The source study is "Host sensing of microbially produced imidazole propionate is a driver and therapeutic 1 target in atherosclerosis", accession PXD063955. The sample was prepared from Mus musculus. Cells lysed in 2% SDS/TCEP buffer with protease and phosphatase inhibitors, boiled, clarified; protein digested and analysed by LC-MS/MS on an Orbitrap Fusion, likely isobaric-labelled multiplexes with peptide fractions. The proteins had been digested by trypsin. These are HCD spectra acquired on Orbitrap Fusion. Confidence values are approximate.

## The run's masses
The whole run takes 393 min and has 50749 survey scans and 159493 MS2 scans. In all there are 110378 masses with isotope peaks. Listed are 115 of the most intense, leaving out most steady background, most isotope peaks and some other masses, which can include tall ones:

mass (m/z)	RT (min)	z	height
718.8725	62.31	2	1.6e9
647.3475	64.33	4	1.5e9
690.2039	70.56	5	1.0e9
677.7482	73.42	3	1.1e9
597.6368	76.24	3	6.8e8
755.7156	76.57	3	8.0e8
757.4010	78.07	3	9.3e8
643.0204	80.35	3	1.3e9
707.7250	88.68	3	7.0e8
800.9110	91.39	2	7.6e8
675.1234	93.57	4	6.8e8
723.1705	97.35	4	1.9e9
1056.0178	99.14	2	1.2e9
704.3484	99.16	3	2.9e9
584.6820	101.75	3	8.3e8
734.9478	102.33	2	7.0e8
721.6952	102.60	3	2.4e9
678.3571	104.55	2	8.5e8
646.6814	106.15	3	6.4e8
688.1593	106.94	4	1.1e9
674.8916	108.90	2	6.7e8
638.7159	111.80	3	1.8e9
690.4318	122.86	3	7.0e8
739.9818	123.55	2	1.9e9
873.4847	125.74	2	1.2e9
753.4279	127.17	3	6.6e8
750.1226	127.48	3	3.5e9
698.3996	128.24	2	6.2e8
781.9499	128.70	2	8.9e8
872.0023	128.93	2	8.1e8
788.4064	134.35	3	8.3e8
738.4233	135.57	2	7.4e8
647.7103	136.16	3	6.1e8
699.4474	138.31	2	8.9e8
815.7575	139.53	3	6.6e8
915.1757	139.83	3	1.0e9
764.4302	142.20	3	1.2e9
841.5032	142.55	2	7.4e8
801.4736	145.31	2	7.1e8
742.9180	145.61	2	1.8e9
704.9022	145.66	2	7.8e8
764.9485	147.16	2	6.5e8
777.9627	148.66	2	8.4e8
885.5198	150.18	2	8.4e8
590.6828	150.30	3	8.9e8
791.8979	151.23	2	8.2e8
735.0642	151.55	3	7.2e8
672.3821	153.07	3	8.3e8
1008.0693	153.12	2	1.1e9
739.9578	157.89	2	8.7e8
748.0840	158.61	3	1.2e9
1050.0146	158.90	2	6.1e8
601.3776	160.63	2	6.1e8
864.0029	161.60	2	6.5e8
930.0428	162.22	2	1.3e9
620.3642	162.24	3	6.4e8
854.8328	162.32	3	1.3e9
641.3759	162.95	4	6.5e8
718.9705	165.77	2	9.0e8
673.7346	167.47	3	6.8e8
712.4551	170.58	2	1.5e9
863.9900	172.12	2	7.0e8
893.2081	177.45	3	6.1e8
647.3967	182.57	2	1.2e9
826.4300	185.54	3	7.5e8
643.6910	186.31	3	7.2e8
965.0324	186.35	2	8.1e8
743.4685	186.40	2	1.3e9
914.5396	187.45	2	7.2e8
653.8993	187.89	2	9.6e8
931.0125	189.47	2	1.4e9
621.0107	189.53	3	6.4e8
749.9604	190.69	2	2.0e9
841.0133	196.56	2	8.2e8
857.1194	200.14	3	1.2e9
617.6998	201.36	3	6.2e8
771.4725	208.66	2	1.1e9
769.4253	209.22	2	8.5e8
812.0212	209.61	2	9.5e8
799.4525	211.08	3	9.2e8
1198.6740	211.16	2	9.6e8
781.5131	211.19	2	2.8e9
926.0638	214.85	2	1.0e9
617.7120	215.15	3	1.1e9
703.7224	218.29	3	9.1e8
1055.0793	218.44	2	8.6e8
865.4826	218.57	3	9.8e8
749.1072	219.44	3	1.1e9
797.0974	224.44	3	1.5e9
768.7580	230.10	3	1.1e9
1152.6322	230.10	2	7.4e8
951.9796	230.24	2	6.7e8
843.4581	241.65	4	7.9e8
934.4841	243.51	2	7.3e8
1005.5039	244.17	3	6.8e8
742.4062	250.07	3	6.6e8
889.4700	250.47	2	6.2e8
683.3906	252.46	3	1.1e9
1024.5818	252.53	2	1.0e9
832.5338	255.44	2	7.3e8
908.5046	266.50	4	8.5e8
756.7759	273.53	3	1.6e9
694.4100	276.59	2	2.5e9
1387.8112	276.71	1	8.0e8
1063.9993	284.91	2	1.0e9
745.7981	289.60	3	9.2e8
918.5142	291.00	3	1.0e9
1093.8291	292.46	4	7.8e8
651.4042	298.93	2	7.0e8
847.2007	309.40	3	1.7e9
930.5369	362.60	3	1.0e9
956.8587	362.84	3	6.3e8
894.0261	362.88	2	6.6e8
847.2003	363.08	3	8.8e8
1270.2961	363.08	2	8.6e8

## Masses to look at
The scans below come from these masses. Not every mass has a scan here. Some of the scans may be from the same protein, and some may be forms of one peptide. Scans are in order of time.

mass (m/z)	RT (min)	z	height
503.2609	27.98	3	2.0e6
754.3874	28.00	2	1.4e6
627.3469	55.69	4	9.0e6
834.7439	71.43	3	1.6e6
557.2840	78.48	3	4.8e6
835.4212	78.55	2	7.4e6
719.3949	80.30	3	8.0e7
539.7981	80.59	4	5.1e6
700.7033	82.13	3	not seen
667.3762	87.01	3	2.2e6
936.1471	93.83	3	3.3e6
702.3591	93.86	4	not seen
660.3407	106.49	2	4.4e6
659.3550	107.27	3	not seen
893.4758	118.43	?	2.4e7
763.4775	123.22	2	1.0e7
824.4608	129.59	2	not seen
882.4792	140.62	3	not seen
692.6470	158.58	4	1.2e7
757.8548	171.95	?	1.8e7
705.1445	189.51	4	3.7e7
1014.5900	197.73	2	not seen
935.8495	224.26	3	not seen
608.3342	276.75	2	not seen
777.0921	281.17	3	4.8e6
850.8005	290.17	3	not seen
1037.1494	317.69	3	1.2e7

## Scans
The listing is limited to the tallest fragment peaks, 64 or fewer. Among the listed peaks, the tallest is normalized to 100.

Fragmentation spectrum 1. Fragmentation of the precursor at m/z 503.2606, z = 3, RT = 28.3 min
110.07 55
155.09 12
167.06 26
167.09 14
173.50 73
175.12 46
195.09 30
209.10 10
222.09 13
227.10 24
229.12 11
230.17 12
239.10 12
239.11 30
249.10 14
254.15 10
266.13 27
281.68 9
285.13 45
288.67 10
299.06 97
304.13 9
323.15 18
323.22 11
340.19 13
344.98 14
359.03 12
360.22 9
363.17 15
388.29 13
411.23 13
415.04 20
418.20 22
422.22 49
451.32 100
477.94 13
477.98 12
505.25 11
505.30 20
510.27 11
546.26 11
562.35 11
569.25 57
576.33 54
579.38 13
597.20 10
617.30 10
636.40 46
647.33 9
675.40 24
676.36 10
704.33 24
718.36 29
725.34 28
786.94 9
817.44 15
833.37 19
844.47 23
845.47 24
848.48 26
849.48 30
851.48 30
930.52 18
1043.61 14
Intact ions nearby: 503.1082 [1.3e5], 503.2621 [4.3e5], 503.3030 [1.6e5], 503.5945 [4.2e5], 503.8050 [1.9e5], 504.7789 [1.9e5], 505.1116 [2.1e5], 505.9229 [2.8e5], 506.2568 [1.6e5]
Assignments: 175.12 (y1) | 418.20 (y4) | 505.30 (b2) | 546.26 (y5) | 576.33 (b3) | 617.30 (y6) | 675.40 (b4) | 704.33 (y7) | 833.37 (y8)
Call: [+304.2071]-AEAVESAQAGDR - 99%

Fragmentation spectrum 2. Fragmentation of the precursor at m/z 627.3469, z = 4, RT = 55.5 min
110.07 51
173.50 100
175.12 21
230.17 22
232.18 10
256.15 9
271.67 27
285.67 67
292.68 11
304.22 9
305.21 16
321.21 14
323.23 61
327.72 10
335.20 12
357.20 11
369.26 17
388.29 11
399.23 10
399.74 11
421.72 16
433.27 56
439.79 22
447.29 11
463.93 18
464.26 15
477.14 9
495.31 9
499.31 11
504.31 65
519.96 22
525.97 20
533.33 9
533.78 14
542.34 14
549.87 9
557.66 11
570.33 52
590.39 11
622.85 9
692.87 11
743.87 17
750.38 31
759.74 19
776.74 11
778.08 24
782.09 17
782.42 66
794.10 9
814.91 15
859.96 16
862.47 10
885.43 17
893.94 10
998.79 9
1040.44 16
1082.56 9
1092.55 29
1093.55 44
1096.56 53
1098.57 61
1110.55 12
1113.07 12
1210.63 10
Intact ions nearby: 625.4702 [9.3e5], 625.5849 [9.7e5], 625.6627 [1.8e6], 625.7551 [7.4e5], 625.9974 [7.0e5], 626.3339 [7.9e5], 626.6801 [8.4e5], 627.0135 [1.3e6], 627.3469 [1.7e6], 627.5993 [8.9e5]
Assignments: 175.12 (y1) | 304.22 (y2 2+) | 305.21 (whole tag) | 369.26 (b1 2+) | 439.79 (y5 2+) | 495.31 (y6-H2O 2+) | 499.31 (b3 2+) | 504.31 (y6 2+) | 590.39 (y2-NH3) | 622.85 (precursor-H2O 4+) | 692.87 (b6 2+) | 750.38 (b7 2+) | 778.08 (b12 3+) | 814.91 (b8 2+) | 885.43 (y12 2+) | 893.94 (b10 2+)
Call: [+304.2071]-K[+304.2071]MEEEEDESALK[+304.2071]R - 99%

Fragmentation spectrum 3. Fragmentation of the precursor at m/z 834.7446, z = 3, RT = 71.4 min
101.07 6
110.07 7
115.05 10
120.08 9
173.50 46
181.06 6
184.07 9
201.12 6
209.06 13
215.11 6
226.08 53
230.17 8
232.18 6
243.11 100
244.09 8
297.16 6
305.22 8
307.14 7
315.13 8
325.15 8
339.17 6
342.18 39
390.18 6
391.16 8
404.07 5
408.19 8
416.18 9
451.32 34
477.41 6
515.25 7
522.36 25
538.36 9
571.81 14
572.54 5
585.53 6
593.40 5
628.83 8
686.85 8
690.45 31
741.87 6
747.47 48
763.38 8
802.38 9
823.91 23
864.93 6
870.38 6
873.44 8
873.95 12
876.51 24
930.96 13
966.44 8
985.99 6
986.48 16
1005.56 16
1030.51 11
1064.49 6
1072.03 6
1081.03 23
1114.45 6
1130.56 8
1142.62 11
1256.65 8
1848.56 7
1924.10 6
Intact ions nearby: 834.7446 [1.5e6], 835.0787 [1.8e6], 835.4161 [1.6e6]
Assignments: 101.07 (immonium Q) | 110.07 (immonium H) | 120.08 (immonium F) | 201.12 (int VT) | 215.11 (a2) | 226.08 (b2-NH3) | 243.11 (b2) | 244.09 (int QD) | 297.16 (int GPAA) | 305.22 (whole tag) | 315.13 (int AQD) | 325.15 (b3-NH3) | 342.18 (b3) | 391.16 (int FQD) | 416.18 (int TAQD) | 451.32 (y1) | 522.36 (y2) | 571.81 (y8 2+) | 593.40 (y3) | 628.83 (y9 2+) | 690.45 (y4) | 741.87 (y11-NH3 2+) | 747.47 (y5) | 823.91 (y12 2+) | 864.93 (y13-NH3 2+) | 873.44 (y13 2+) | 873.95 (y13 2+ 13C) | 876.51 (y6) | 930.96 (y14 2+) | 985.99 (y15-H2O 2+) | 986.48 (y15-NH3 2+) | 1005.56 (y7) | 1030.51 (y16 2+) | 1072.03 (y17-H2O 2+) | 1081.03 (y17 2+) | 1130.56 (y18 2+) | 1142.62 (y8) | 1256.65 (y9)
Call: NQVTAQDVFQDNHEEGPAAK[+304.2071] - 99%

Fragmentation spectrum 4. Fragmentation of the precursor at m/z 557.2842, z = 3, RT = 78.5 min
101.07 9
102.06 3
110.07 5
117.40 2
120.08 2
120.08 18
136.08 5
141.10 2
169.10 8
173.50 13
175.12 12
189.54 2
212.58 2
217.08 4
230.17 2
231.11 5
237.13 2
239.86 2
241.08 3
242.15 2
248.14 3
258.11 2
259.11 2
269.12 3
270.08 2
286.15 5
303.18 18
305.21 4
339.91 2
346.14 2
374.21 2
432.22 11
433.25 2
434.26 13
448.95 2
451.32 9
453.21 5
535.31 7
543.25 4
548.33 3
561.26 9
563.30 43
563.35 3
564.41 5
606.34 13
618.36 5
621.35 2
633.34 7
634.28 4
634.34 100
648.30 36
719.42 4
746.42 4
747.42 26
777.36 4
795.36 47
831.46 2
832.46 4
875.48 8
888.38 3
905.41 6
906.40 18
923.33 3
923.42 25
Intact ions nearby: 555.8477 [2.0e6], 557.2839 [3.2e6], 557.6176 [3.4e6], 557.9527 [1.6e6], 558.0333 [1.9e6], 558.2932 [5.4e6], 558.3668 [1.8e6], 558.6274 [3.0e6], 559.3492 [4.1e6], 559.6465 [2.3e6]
Assignments: 101.07 (immonium Q) | 102.06 (immonium E) | 120.08 (immonium F) | 175.12 (y1) | 217.08 (int SE) | 242.15 (int IQ) | 258.11 (int EQ) | 286.15 (y2-NH3) | 303.18 (y2) | 305.21 (whole tag) | 432.22 (y3) | 434.26 (b1) | 453.21 (y7-H2O 2+) | 535.31 (a2) | 543.25 (y4-H2O) | 561.26 (y4) | 563.30 (b2) | 606.34 (a3) | 634.34 (b3) | 648.30 (y5) | 719.42 (a4) | 747.42 (b4) | 777.36 (y6-H2O) | 795.36 (y6) | 875.48 (b5) | 905.41 (y7-H2O) | 906.40 (y7-NH3) | 923.42 (y7)
Call: [+304.2071]-EEAIQFSEEQR - 99%

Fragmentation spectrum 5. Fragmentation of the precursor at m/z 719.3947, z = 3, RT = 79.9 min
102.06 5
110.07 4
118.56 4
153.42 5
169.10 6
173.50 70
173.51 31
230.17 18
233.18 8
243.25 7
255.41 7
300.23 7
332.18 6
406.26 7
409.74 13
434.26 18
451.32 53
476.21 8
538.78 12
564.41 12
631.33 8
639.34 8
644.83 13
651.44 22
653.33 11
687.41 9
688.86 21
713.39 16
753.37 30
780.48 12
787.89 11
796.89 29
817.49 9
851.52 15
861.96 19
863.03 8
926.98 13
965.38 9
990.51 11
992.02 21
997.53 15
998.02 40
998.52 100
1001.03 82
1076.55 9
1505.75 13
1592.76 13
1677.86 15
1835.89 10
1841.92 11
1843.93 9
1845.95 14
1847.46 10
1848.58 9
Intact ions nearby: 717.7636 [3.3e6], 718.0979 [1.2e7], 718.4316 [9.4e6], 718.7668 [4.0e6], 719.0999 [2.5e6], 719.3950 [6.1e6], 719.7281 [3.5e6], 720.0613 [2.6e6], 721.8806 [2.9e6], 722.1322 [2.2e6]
Assignments: 102.06 (immonium E) | 406.26 (a1) | 409.74 (b4 2+) | 434.26 (b1) | 451.32 (y1) | 538.78 (b6 2+) | 564.41 (y2) | 644.83 (b8-NH3 2+) | 651.44 (y3) | 653.33 (b8 2+) | 688.86 (b9 2+) | 713.39 (precursor-H2O 3+) | 753.37 (b10 2+) | 780.48 (y4) | 787.89 (b11-H2O 2+) | 796.89 (b11 2+) | 851.52 (y5) | 861.96 (y12 2+) | 1076.55 (b6) | 1505.75 (b10) | 1592.76 (b11)
Call: [+304.2071]-ELRDEEQTAESIK[+304.2071] - 99%

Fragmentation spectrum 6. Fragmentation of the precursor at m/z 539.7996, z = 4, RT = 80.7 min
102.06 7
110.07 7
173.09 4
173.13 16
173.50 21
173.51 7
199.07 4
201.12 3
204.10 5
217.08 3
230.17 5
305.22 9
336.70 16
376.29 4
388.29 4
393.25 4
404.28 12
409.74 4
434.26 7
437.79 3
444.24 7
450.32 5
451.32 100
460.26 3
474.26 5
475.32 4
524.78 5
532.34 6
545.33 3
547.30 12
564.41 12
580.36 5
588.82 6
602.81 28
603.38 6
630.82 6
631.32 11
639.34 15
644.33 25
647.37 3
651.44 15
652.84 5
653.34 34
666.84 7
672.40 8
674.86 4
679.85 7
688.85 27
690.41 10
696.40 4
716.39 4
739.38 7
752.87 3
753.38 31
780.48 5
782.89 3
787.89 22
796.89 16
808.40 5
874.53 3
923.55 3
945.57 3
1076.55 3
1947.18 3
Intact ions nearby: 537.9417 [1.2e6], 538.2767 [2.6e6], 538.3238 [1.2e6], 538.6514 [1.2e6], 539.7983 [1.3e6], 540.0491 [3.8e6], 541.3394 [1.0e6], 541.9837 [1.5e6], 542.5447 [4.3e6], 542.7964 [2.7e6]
Same neutral mass as scan 5, in a different charge state. Recurring here: scan 5's b8 2+, b9 2+, b10 2+, b11 2+, y1, y2, y3 and y4.
Assignments: 102.06 (immonium E) | 173.09 (int TA) | 173.13 (int SI-CO) | 199.07 (int ES-H2O) | 201.12 (int SI) | 217.08 (int ES) | 305.22 (whole tag) | 409.74 (b4 2+) | 434.26 (b1) | 451.32 (y1) | 474.26 (b5 2+) | 564.41 (y2) | 602.81 (b7 2+) | 644.33 (b8-H2O 2+) | 651.44 (y3) | 653.34 (b8 2+) | 679.85 (b9-H2O 2+) | 688.85 (b9 2+) | 753.38 (b10 2+) | 780.48 (y4) | 787.89 (b11-H2O 2+) | 796.89 (b11 2+) | 1076.55 (b6)
Call: [+304.2071]-ELRDEEQTAESIK[+304.2071] - 99%

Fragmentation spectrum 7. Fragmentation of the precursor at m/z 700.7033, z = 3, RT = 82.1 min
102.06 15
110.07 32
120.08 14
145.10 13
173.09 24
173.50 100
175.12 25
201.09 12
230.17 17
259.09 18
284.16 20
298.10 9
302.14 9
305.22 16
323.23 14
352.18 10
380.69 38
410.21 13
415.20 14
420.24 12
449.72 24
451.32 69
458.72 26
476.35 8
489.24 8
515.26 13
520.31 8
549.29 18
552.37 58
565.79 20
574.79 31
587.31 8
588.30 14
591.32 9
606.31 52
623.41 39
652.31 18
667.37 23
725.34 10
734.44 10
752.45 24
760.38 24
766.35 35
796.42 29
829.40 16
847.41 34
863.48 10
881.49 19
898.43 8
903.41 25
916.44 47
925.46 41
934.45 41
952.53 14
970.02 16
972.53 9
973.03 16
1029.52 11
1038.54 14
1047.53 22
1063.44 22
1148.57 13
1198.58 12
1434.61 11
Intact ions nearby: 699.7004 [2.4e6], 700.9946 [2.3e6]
Assignments: 102.06 (immonium E) | 302.14 (int TAE) | 305.22 (whole tag) | 420.24 (b1) | 451.32 (y1) | 549.29 (b2) | 552.37 (y2) | 588.30 (b3-H2O) | 606.31 (b3) | 623.41 (y3) | 734.44 (y4-H2O) | 752.45 (y4) | 760.38 (b5) | 829.40 (b6-H2O) | 847.41 (b6) | 863.48 (y5-H2O) | 881.49 (y5) | 916.44 (b7-H2O) | 934.45 (b7) | 952.53 (y6) | 1029.52 (b8-H2O) | 1047.53 (b8) | 1148.57 (b9)
Call: [+304.2071]-DEGPGSSITAEEATK[+304.2071] - 99%
Probably mixed in: [+304.2071]-GASFEELC[+57.0215]HNYAQDR/3 at m/z 700.99, with 175.12 (y1) | 489.24 (y4) | 520.31 (b3) | 652.31 (y5) | 667.37 (b4) | 766.35 (y6) | 796.42 (b5) | 903.41 (y7) | 925.46 (b6) | 1038.54 (b7) | 1063.44 (y8) | 1198.58 (b8) | 1434.61 (y11)

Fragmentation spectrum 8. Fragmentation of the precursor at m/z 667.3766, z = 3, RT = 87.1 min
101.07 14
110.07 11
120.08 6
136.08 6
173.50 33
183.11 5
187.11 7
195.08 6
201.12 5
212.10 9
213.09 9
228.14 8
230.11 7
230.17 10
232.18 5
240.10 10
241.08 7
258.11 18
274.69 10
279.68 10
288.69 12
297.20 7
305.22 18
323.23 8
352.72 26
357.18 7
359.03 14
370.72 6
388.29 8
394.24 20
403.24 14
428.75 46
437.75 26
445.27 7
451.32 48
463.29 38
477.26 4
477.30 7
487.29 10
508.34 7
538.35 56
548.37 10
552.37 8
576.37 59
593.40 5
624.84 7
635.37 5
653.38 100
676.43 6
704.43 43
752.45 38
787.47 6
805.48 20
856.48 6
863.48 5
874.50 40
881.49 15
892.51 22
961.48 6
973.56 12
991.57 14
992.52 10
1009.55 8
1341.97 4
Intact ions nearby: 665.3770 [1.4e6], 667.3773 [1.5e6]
Assignments: 101.07 (immonium Q) | 120.08 (immonium F) | 274.69 (y2 2+) | 305.22 (whole tag) | 394.24 (y4-H2O 2+) | 403.24 (y4 2+) | 437.75 (y5-H2O 2+) | 451.32 (y1) | 487.29 (y6-H2O 2+) | 548.37 (y2) | 676.43 (y3) | 805.48 (y4) | 874.50 (y5-H2O) | 892.51 (y5) | 973.56 (y6-H2O) | 991.57 (y6) | 1009.55 (b6)
Call: [+304.2071]-DTLDFLVSEQPK[+304.2071] - 65%; something else - 35%

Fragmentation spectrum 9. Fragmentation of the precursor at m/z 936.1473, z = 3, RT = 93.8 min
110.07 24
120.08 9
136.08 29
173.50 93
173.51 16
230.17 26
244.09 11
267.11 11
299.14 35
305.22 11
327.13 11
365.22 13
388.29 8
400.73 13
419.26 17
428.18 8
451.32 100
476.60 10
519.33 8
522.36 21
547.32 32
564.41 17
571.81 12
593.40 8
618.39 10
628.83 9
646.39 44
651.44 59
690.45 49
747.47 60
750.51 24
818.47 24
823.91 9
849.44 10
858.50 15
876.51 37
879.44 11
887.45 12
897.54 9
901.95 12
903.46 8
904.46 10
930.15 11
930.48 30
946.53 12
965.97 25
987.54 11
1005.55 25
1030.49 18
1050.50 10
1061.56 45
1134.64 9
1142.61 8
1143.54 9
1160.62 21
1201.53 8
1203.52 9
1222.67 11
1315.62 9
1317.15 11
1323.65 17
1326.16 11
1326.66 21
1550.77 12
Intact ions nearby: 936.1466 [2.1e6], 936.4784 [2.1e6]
Relative to scan 3, this peptide measures about 304.21 Da heavier. The peaks in common include scan 3's y4, y5, y6, y7, y8, y8 2+, y9 2+ and y12 2+. Shifted by that mass: scan 3's b2 to 547.32, b3 to 646.39.
Assignments: 110.07 (immonium H) | 120.08 (immonium F) | 244.09 (int QD) | 267.11 (int HE) | 305.22 (whole tag) | 419.26 (b1) | 451.32 (y1) | 519.33 (a2) | 522.36 (y2) | 547.32 (b2) | 571.81 (y8 2+) | 593.40 (y3) | 618.39 (a3) | 628.83 (y9 2+) | 646.39 (b3) | 690.45 (y4) | 747.47 (y5) | 818.47 (b5) | 823.91 (y12 2+) | 858.50 (y6-H2O) | 876.51 (y6) | 930.15 (precursor-H2O 3+) | 930.48 (precursor-NH3 3+) | 946.53 (b6) | 965.97 (b14 2+) | 987.54 (y7-H2O) | 1005.55 (y7) | 1030.49 (b15 2+) | 1050.50 (b16-NH3 2+) | 1061.56 (b7) | 1142.61 (y8) | 1160.62 (b8) | 1550.77 (b11)
Call: [+304.2071]-NQVTAQDVFQDNHEEGPAAK[+304.2071] - 99%

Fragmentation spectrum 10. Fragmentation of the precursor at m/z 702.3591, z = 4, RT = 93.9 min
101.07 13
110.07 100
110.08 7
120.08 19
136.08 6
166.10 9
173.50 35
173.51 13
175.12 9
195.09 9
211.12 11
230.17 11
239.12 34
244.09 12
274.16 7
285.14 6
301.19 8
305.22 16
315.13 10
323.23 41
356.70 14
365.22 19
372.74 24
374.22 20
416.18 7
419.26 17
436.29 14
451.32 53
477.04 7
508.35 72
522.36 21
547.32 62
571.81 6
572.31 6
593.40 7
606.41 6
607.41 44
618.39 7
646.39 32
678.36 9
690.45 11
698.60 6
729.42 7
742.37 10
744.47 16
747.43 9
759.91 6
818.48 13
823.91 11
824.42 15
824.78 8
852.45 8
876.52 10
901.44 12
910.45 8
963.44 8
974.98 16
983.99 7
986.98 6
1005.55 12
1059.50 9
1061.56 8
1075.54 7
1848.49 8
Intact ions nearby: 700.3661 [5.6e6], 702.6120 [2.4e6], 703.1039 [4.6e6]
The same neutral mass as scan 9, at another charge and at about the same time. Recurring here: that scan's y1, y2, y3, y4, y6, y7, y8 2+ and y12 2+.
Assignments: 101.07 (immonium Q) | 110.07 (immonium H) | 120.08 (immonium F) | 305.22 (whole tag) | 315.13 (int AQD) | 416.18 (int TAQD) | 419.26 (b1) | 451.32 (y1) | 522.36 (y2) | 547.32 (b2) | 571.81 (y8 2+) | 572.31 (y8 2+ 13C) | 593.40 (y3) | 618.39 (a3) | 646.39 (b3) | 690.45 (y4) | 729.42 (b4-H2O) | 747.43 (b4) | 818.48 (b5) | 823.91 (y12 2+) | 824.42 (y12 2+ 13C) | 876.52 (y6) | 901.44 (b13 2+) | 1005.55 (y7) | 1061.56 (b7)
Call: [+304.2071]-NQVTAQDVFQDNHEEGPAAK[+304.2071] - 99%

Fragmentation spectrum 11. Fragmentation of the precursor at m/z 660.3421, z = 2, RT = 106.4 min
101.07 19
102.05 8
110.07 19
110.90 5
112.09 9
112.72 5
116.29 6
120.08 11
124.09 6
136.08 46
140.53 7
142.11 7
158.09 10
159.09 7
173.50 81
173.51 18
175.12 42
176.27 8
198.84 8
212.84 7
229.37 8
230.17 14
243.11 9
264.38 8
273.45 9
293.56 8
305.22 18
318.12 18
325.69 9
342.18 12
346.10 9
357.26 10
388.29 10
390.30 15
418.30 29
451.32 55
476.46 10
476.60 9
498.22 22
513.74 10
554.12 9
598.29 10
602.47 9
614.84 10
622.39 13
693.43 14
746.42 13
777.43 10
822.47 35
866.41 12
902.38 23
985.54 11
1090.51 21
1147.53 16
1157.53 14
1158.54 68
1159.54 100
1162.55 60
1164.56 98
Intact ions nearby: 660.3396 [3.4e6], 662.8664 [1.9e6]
Assignments: 102.05 (immonium E) | 112.09 (immonium R-NH3) | 120.08 (immonium F) | 136.08 (immonium Y) | 158.09 (y1-NH3) | 175.12 (y1) | 305.22 (whole tag) | 318.12 (y2-NH3) | 390.30 (a1) | 418.30 (b1) | 498.22 (y3) | 622.39 (b3) | 693.43 (b4) | 822.47 (b5) | 902.38 (y7) | 985.54 (b6)
Call: [+304.2071]-LGFAEYC[+57.0215]R - 99%

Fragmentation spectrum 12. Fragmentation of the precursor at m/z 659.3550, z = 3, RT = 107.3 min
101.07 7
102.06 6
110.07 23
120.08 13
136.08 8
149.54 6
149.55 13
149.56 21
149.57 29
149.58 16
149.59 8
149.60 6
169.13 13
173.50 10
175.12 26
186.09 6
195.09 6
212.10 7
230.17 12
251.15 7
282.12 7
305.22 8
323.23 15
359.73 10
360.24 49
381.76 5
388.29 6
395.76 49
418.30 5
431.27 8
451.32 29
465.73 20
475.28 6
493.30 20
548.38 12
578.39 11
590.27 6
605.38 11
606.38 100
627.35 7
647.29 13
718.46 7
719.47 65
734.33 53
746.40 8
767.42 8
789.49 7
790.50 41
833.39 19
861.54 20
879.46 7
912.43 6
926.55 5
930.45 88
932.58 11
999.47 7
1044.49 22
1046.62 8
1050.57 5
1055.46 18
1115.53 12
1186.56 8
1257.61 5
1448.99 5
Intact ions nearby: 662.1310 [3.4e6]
Assignments: 110.07 (immonium H) | 136.08 (immonium Y) | 175.12 (y1) | 186.09 (int AN) | 195.09 (int GH) | 212.10 (int NP) | 282.12 (int SGH) | 305.22 (whole tag) | 465.73 (y8 2+) | 475.28 (b2-H2O) | 493.30 (b2) | 578.39 (a3) | 590.27 (y4) | 606.38 (b3) | 647.29 (y5) | 719.47 (b4) | 734.33 (y6) | 790.50 (b5) | 833.39 (y7) | 861.54 (b6) | 912.43 (y8-H2O) | 930.45 (y8) | 932.58 (b7) | 1044.49 (y9) | 1046.62 (b8) | 1115.53 (y10) | 1186.56 (y11) | 1257.61 (y12)
Call: [+304.2071]-TSILAAANPVSGHYDR - 99%

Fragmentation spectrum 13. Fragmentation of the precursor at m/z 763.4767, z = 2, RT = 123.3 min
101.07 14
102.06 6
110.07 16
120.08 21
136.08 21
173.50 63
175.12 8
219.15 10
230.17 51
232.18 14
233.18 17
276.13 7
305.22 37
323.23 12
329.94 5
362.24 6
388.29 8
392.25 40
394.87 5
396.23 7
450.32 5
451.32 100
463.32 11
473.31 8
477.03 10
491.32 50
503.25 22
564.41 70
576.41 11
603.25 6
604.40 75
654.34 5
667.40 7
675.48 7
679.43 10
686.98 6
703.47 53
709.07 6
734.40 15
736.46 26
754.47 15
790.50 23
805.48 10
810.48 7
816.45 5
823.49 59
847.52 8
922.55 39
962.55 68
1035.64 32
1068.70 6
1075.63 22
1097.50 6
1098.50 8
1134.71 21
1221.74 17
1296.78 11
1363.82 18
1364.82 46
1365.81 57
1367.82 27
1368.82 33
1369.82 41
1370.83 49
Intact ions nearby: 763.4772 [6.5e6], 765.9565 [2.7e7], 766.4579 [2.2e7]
Assignments: 305.22 (whole tag) | 392.25 (b1) | 451.32 (y1) | 463.32 (a2) | 473.31 (b2-H2O) | 491.32 (b2) | 564.41 (y2) | 576.41 (a3) | 604.40 (b3) | 675.48 (a4) | 679.43 (y3) | 703.47 (b4) | 736.46 (y4) | 754.47 (precursor-H2O 2+) | 790.50 (b5) | 805.48 (y5-H2O) | 823.49 (y5) | 847.52 (b6) | 922.55 (y6) | 962.55 (b7) | 1035.64 (y7) | 1075.63 (b8) | 1134.71 (y8)
Call: [+304.2071]-SVLVSGDIK[+304.2071] - 99%

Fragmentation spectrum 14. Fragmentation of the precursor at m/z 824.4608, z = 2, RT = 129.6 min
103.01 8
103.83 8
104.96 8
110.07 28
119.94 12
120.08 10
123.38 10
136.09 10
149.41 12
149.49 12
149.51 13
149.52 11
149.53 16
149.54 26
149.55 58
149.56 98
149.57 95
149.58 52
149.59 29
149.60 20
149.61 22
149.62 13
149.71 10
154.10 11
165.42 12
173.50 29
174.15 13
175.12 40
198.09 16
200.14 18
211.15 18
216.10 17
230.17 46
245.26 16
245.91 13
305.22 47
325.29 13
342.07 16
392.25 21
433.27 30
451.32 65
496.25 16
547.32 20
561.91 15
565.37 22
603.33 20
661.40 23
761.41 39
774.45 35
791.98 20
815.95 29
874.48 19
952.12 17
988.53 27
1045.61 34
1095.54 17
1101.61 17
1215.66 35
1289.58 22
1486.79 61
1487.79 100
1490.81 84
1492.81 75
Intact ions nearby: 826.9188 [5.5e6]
Assignments: 175.12 (y1) | 305.22 (whole tag) | 433.27 (b1) | 547.32 (b2) | 603.33 (y5) | 761.41 (y7) | 774.45 (b4) | 815.95 (precursor-NH3 2+) | 874.48 (y8) | 988.53 (y9) | 1101.61 (y10) | 1215.66 (y11)
Call: [+304.2071]-QNINLSAPIMSR - 99%

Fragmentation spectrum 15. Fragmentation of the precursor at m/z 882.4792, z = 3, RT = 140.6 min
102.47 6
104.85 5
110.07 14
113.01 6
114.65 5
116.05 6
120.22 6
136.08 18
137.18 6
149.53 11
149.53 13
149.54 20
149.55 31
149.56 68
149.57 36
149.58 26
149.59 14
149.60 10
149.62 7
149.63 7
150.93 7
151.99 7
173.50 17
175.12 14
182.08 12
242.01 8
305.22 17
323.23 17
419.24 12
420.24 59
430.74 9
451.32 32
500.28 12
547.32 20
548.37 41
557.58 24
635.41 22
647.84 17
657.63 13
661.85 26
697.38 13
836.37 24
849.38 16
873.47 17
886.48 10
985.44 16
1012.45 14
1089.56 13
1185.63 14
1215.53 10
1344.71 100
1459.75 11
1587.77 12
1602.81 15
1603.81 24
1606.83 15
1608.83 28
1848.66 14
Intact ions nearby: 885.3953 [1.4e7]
Assignments: 110.07 (immonium H) | 305.22 (whole tag) | 451.32 (y1) | 547.32 (b2) | 548.37 (y2) | 635.41 (y3) | 661.85 (b9 2+) | 886.48 (b5) | 1185.63 (b8)
Call: [+304.2071]-QNPQNIGEHVLTC[+57.0215]TLSPK[+304.2071] isolated at M+1 - 85%; something else - 15%

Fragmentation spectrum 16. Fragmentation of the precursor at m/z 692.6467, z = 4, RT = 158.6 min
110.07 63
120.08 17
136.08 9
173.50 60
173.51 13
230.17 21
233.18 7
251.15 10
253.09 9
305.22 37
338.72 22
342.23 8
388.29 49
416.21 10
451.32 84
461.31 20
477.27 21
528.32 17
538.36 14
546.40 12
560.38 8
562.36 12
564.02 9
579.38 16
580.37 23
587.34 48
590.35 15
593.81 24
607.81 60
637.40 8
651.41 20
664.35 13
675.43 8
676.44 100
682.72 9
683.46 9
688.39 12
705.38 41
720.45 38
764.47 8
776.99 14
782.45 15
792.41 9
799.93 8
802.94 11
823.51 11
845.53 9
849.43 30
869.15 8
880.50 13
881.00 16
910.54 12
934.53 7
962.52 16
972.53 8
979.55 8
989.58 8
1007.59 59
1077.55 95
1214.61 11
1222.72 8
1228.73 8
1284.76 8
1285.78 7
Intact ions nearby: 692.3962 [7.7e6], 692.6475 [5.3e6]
Assignments: 110.07 (immonium H) | 120.08 (immonium F) | 251.15 (int HL) | 253.09 (int DH) | 305.22 (whole tag) | 338.72 (y3 2+) | 451.32 (y1) | 477.27 (b2) | 546.40 (int LK[+304.2071]) | 562.36 (a3) | 564.02 (y9 3+) | 579.38 (y2) | 587.34 (b11 3+) | 590.35 (b3) | 607.81 (b9 2+) | 664.35 (b10 2+) | 676.44 (y3) | 683.46 (int HLK[+304.2071]) | 705.38 (b4) | 720.45 (y7 2+) | 764.47 (int K[+304.2071]PSF) | 776.99 (y8 2+) | 792.41 (b5) | 823.51 (y4) | 845.53 (y9 2+) | 849.43 (b6) | 880.50 (b11 2+) | 881.00 (b11 2+ 13C) | 910.54 (y5) | 934.53 (a7) | 962.52 (b7) | 989.58 (y6-H2O) | 1007.59 (y6) | 1077.55 (b8) | 1214.61 (b9)
Call: [+304.2071]-GDLDSGLDHLK[+304.2071]PSFPQK[+304.2071] isolated at M+1 - 99%

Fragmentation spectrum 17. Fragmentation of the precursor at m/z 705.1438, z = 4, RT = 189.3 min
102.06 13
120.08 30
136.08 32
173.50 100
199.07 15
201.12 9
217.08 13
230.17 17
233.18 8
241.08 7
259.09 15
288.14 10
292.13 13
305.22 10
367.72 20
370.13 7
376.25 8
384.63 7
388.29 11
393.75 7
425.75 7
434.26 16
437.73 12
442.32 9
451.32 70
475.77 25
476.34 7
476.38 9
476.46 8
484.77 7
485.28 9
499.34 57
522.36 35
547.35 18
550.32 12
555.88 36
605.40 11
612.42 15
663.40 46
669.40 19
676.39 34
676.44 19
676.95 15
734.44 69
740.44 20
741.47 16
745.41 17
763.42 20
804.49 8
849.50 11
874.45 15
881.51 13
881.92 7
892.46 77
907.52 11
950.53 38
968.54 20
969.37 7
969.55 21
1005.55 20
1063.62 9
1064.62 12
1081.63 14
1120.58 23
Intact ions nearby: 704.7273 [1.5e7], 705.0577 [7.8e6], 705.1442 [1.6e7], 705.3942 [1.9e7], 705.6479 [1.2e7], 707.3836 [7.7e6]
Assignments: 102.06 (immonium E) | 305.22 (whole tag) | 434.26 (b1) | 442.32 (y2 2+) | 451.32 (y1) | 499.34 (y3 2+) | 547.35 (b2) | 555.88 (y4 2+) | 612.42 (y5 2+) | 676.39 (b3) | 676.95 (y6 2+) | 741.47 (y7 2+) | 745.41 (b4-H2O) | 763.42 (b4) | 874.45 (b5-H2O) | 892.46 (b5) | 1005.55 (b6) | 1120.58 (b7)
Call: [+304.2071]-EIESEIDSEEELINK[+304.2071]K[+304.2071] - 99%
Probably mixed in: [+304.2071]-STGLAFSLYQAM[+15.9949]AK[+304.2071]/3 at m/z 704.73, with 522.36 (y2) | 550.32 (b3) | 663.40 (b4) | 669.40 (y3) | 734.44 (b5) | 740.44 (y4) | 881.51 (b6) | 968.54 (b7) | 1081.63 (b8)

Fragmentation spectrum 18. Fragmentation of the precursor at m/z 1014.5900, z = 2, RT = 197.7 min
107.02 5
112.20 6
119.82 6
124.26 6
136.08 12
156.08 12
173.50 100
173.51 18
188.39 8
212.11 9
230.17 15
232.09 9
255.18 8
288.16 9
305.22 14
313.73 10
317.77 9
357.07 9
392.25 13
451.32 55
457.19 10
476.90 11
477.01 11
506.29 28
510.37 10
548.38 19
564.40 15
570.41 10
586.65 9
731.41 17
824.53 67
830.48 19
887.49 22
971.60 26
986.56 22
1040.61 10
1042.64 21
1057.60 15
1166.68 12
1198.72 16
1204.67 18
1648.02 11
Assignments: 136.08 (immonium Y) | 212.11 (int NP) | 305.22 (whole tag) | 392.25 (b1) | 451.32 (y1) | 506.29 (b2) | 564.40 (y2) | 731.41 (b4) | 824.53 (y4) | 830.48 (b5) | 887.49 (b6) | 971.60 (y5) | 986.56 (b7) | 1042.64 (y6) | 1057.60 (b8) | 1198.72 (y8) | 1204.67 (b9)
Call: [+304.2071]-SNPQVGVAFPYIK[+304.2071] - 99%

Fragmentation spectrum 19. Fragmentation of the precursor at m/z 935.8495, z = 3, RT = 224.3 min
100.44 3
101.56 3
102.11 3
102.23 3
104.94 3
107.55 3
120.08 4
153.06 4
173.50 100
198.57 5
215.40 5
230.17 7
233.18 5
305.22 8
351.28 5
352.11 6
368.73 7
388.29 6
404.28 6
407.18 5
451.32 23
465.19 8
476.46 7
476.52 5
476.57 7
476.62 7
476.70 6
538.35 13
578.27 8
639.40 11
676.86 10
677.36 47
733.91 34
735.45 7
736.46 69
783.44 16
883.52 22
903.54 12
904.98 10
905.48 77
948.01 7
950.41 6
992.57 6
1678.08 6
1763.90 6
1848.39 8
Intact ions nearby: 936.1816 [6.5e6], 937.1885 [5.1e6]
Assignments: 120.08 (immonium F) | 305.22 (whole tag) | 368.73 (y4 2+) | 451.32 (y1) | 538.35 (y2) | 639.40 (y3) | 677.36 (b6 2+) | 733.91 (b7 2+) | 736.46 (y4) | 783.44 (b8 2+) | 883.52 (y5) | 905.48 (b10 2+)
Call: [+304.2071]-K[+304.2071]NEEEDIVEDLFPTSK[+304.2071] - 99%

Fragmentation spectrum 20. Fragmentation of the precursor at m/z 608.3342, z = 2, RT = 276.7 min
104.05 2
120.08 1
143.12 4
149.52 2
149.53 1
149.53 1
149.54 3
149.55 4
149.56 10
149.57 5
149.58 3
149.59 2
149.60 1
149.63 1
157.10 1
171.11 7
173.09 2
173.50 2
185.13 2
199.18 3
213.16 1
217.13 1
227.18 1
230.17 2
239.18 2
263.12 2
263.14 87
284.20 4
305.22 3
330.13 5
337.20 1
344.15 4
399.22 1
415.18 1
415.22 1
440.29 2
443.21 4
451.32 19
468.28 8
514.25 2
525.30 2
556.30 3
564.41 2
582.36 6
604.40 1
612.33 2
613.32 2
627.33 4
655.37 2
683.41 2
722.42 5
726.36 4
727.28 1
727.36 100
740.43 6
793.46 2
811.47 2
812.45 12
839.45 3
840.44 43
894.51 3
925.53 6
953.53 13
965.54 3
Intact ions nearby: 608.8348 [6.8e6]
Assignments: 120.08 (immonium F) | 199.18 (int II-CO) | 227.18 (int II) | 263.14 (y2) | 305.22 (whole tag) | 440.29 (a1) | 468.28 (b1) | 525.30 (b2) | 612.33 (b3) | 727.36 (b4) | 812.45 (a5) | 840.44 (b5) | 925.53 (a6) | 953.53 (b6)
Call: [+304.2071]-YGSDIIPF - 95%

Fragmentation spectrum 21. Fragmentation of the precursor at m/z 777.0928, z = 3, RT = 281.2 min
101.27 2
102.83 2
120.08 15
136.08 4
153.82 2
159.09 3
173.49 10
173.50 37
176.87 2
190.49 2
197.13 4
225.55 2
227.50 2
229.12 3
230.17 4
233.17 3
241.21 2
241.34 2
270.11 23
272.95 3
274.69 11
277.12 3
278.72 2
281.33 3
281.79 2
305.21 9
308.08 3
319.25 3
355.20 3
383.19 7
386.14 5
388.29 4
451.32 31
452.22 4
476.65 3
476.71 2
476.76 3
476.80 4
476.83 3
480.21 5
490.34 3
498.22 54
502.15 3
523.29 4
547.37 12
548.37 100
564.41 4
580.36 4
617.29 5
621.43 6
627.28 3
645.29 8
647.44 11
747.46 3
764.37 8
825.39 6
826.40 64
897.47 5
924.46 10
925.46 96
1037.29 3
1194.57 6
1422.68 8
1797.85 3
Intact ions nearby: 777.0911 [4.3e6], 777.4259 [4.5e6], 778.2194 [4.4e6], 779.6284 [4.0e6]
Assignments: 120.08 (immonium F) | 197.13 (int VP) | 229.12 (int DL) | 270.11 (int PGD) | 274.69 (y2 2+) | 305.21 (whole tag) | 383.19 (int PGDL) | 451.32 (y1) | 498.22 (int PGDLD) | 523.29 (b2) | 548.37 (y2) | 645.29 (int PGDLDF) | 647.44 (y3) | 826.40 (b5) | 897.47 (a6) | 925.46 (b6) | 1194.57 (b9) | 1422.68 (b11)
Call: [+304.2071]-SMTSDVPGDLDFLVPK[+304.2071] - 99%

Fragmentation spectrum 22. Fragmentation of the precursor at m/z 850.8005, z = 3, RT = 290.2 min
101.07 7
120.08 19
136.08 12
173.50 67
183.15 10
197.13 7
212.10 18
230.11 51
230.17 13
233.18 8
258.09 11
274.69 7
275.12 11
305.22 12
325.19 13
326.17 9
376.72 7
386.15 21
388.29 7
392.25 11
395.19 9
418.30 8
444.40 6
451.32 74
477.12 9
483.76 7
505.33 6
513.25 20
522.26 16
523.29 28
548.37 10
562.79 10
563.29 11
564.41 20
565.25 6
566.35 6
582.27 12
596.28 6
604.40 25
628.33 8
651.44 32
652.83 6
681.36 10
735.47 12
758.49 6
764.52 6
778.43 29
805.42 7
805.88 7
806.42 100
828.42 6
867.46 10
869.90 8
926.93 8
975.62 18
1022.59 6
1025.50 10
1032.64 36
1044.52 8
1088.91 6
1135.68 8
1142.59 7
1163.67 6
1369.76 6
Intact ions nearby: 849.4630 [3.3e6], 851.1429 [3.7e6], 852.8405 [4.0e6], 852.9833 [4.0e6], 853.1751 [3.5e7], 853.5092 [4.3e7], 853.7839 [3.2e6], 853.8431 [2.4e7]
Assignments: 101.07 (immonium Q) | 305.22 (whole tag) | 325.19 (int PNL) | 386.15 (int PC[+57.0215]Q) | 392.25 (b1) | 451.32 (y1) | 523.29 (b2) | 564.41 (y2) | 651.44 (y3) | 764.52 (y4) | 778.43 (a4) | 806.42 (b4) | 975.62 (y6) | 1032.64 (y7)
Call: [+304.2071]-SMPWPC[+57.0215]QLTIGPNLSIK[+304.2071] - 90%

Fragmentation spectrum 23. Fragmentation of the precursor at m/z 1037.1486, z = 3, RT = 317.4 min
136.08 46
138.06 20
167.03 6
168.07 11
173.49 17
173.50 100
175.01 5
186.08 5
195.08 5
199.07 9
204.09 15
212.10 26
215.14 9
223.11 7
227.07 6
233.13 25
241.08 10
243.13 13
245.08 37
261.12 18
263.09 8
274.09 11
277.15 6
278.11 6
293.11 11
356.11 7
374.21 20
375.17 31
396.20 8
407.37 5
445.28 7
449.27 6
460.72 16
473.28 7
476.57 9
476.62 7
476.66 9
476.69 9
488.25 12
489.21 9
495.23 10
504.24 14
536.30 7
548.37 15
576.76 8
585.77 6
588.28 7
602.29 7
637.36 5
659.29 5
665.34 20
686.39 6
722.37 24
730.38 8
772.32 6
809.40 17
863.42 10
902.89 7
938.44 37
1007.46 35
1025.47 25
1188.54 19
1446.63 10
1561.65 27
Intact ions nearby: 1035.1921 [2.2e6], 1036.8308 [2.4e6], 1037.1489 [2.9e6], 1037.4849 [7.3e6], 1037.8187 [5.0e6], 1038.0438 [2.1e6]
Assignments: 136.08 (immonium Y) | 245.08 (y2-H2O) | 263.09 (y2) | 374.21 (int PYL) | 375.17 (int PNY) | 449.27 (b2) | 473.28 (int PYLV) | 488.25 (int PNYL) | 489.21 (int NPNY) | 536.30 (b3) | 665.34 (b4) | 686.39 (int PYLVVN) | 722.37 (b5) | 730.38 (int PNYLLE) | 809.40 (b6) | 863.42 (y7) | 938.44 (b7) | 1007.46 (b8-H2O) | 1025.47 (b8) | 1188.54 (b9) | 1446.63 (b11) | 1561.65 (b12)
Call: [+304.2071]-GSSEGSESYEEDPYLVVNPNYLLED - 99%

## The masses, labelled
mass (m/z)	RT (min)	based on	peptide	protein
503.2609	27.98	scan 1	[+304.2071]-AEAVESAQAGDR	Mcm6
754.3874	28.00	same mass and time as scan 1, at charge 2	[+304.2071]-AEAVESAQAGDR	Mcm6
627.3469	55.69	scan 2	[+304.2071]-K[+304.2071]MEEEEDESALK[+304.2071]R	Mcm6
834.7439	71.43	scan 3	NQVTAQDVFQDNHEEGPAAK[+304.2071]	Xrcc5
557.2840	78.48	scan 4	[+304.2071]-EEAIQFSEEQR	Xrcc5
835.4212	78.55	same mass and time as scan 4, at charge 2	[+304.2071]-EEAIQFSEEQR	Xrcc5
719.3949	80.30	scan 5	[+304.2071]-ELRDEEQTAESIK[+304.2071]	Mcm6
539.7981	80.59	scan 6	[+304.2071]-ELRDEEQTAESIK[+304.2071]	Mcm6
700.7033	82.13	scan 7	[+304.2071]-DEGPGSSITAEEATK[+304.2071]	Xrcc5
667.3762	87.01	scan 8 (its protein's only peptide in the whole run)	[+304.2071]-DTLDFLVSEQPK[+304.2071] (uncertain)	Aox4, if the peptide is right (rests on one peptide)
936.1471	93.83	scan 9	[+304.2071]-NQVTAQDVFQDNHEEGPAAK[+304.2071]	Xrcc5
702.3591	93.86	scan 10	[+304.2071]-NQVTAQDVFQDNHEEGPAAK[+304.2071]	Xrcc5
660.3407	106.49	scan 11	[+304.2071]-LGFAEYC[+57.0215]R	Mcm6
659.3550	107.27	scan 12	[+304.2071]-TSILAAANPVSGHYDR	Mcm6
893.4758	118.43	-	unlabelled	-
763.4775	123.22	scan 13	[+304.2071]-SVLVSGDIK[+304.2071]	Fam98b
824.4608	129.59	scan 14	[+304.2071]-QNINLSAPIMSR	Mcm6
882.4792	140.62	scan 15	[+304.2071]-QNPQNIGEHVLTC[+57.0215]TLSPK[+304.2071] isolated at M+1	Znf638
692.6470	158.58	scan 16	[+304.2071]-GDLDSGLDHLK[+304.2071]PSFPQK[+304.2071] isolated at M+1	Xrcc5
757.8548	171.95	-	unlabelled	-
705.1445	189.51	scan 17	[+304.2071]-EIESEIDSEEELINK[+304.2071]K[+304.2071]	Mcm6
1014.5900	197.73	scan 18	[+304.2071]-SNPQVGVAFPYIK[+304.2071]	Xrcc5
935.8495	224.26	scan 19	[+304.2071]-K[+304.2071]NEEEDIVEDLFPTSK[+304.2071]	Xrcc5
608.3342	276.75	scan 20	[+304.2071]-YGSDIIPF	Xrcc5
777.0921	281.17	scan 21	[+304.2071]-SMTSDVPGDLDFLVPK[+304.2071]	Znf638
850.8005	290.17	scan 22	[+304.2071]-SMPWPC[+57.0215]QLTIGPNLSIK[+304.2071]	Xrcc5
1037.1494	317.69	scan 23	[+304.2071]-GSSEGSESYEEDPYLVVNPNYLLED	Mcm6

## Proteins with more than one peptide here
- Scans 1, 2, 5, 6, 11, 12, 14, 17 and 23: 8 peptides of DNA replication licensing factor MCM6 (Mcm6, P97311). These scans cover residues 230-241, 314-326, 497-512, 518-529, 715-722, 733-745, 755-770 and 797-821 of its 821 residues.
- Scans 3, 4, 7, 9, 10, 16, 18, 19, 20 and 22: 8 peptides of X-ray repair cross-complementing protein 5 (Xrcc5, P27641). These scans cover residues 179-195, 244-260, 316-323, 401-413, 466-481, 547-566, 645-655 and 690-704 of its 732 residues.
- Scans 15 and 21: 2 peptides of Zinc finger protein 638 (Znf638, Q61464). These scans cover residues 1062-1079 and 1892-1907 of its 1960 residues.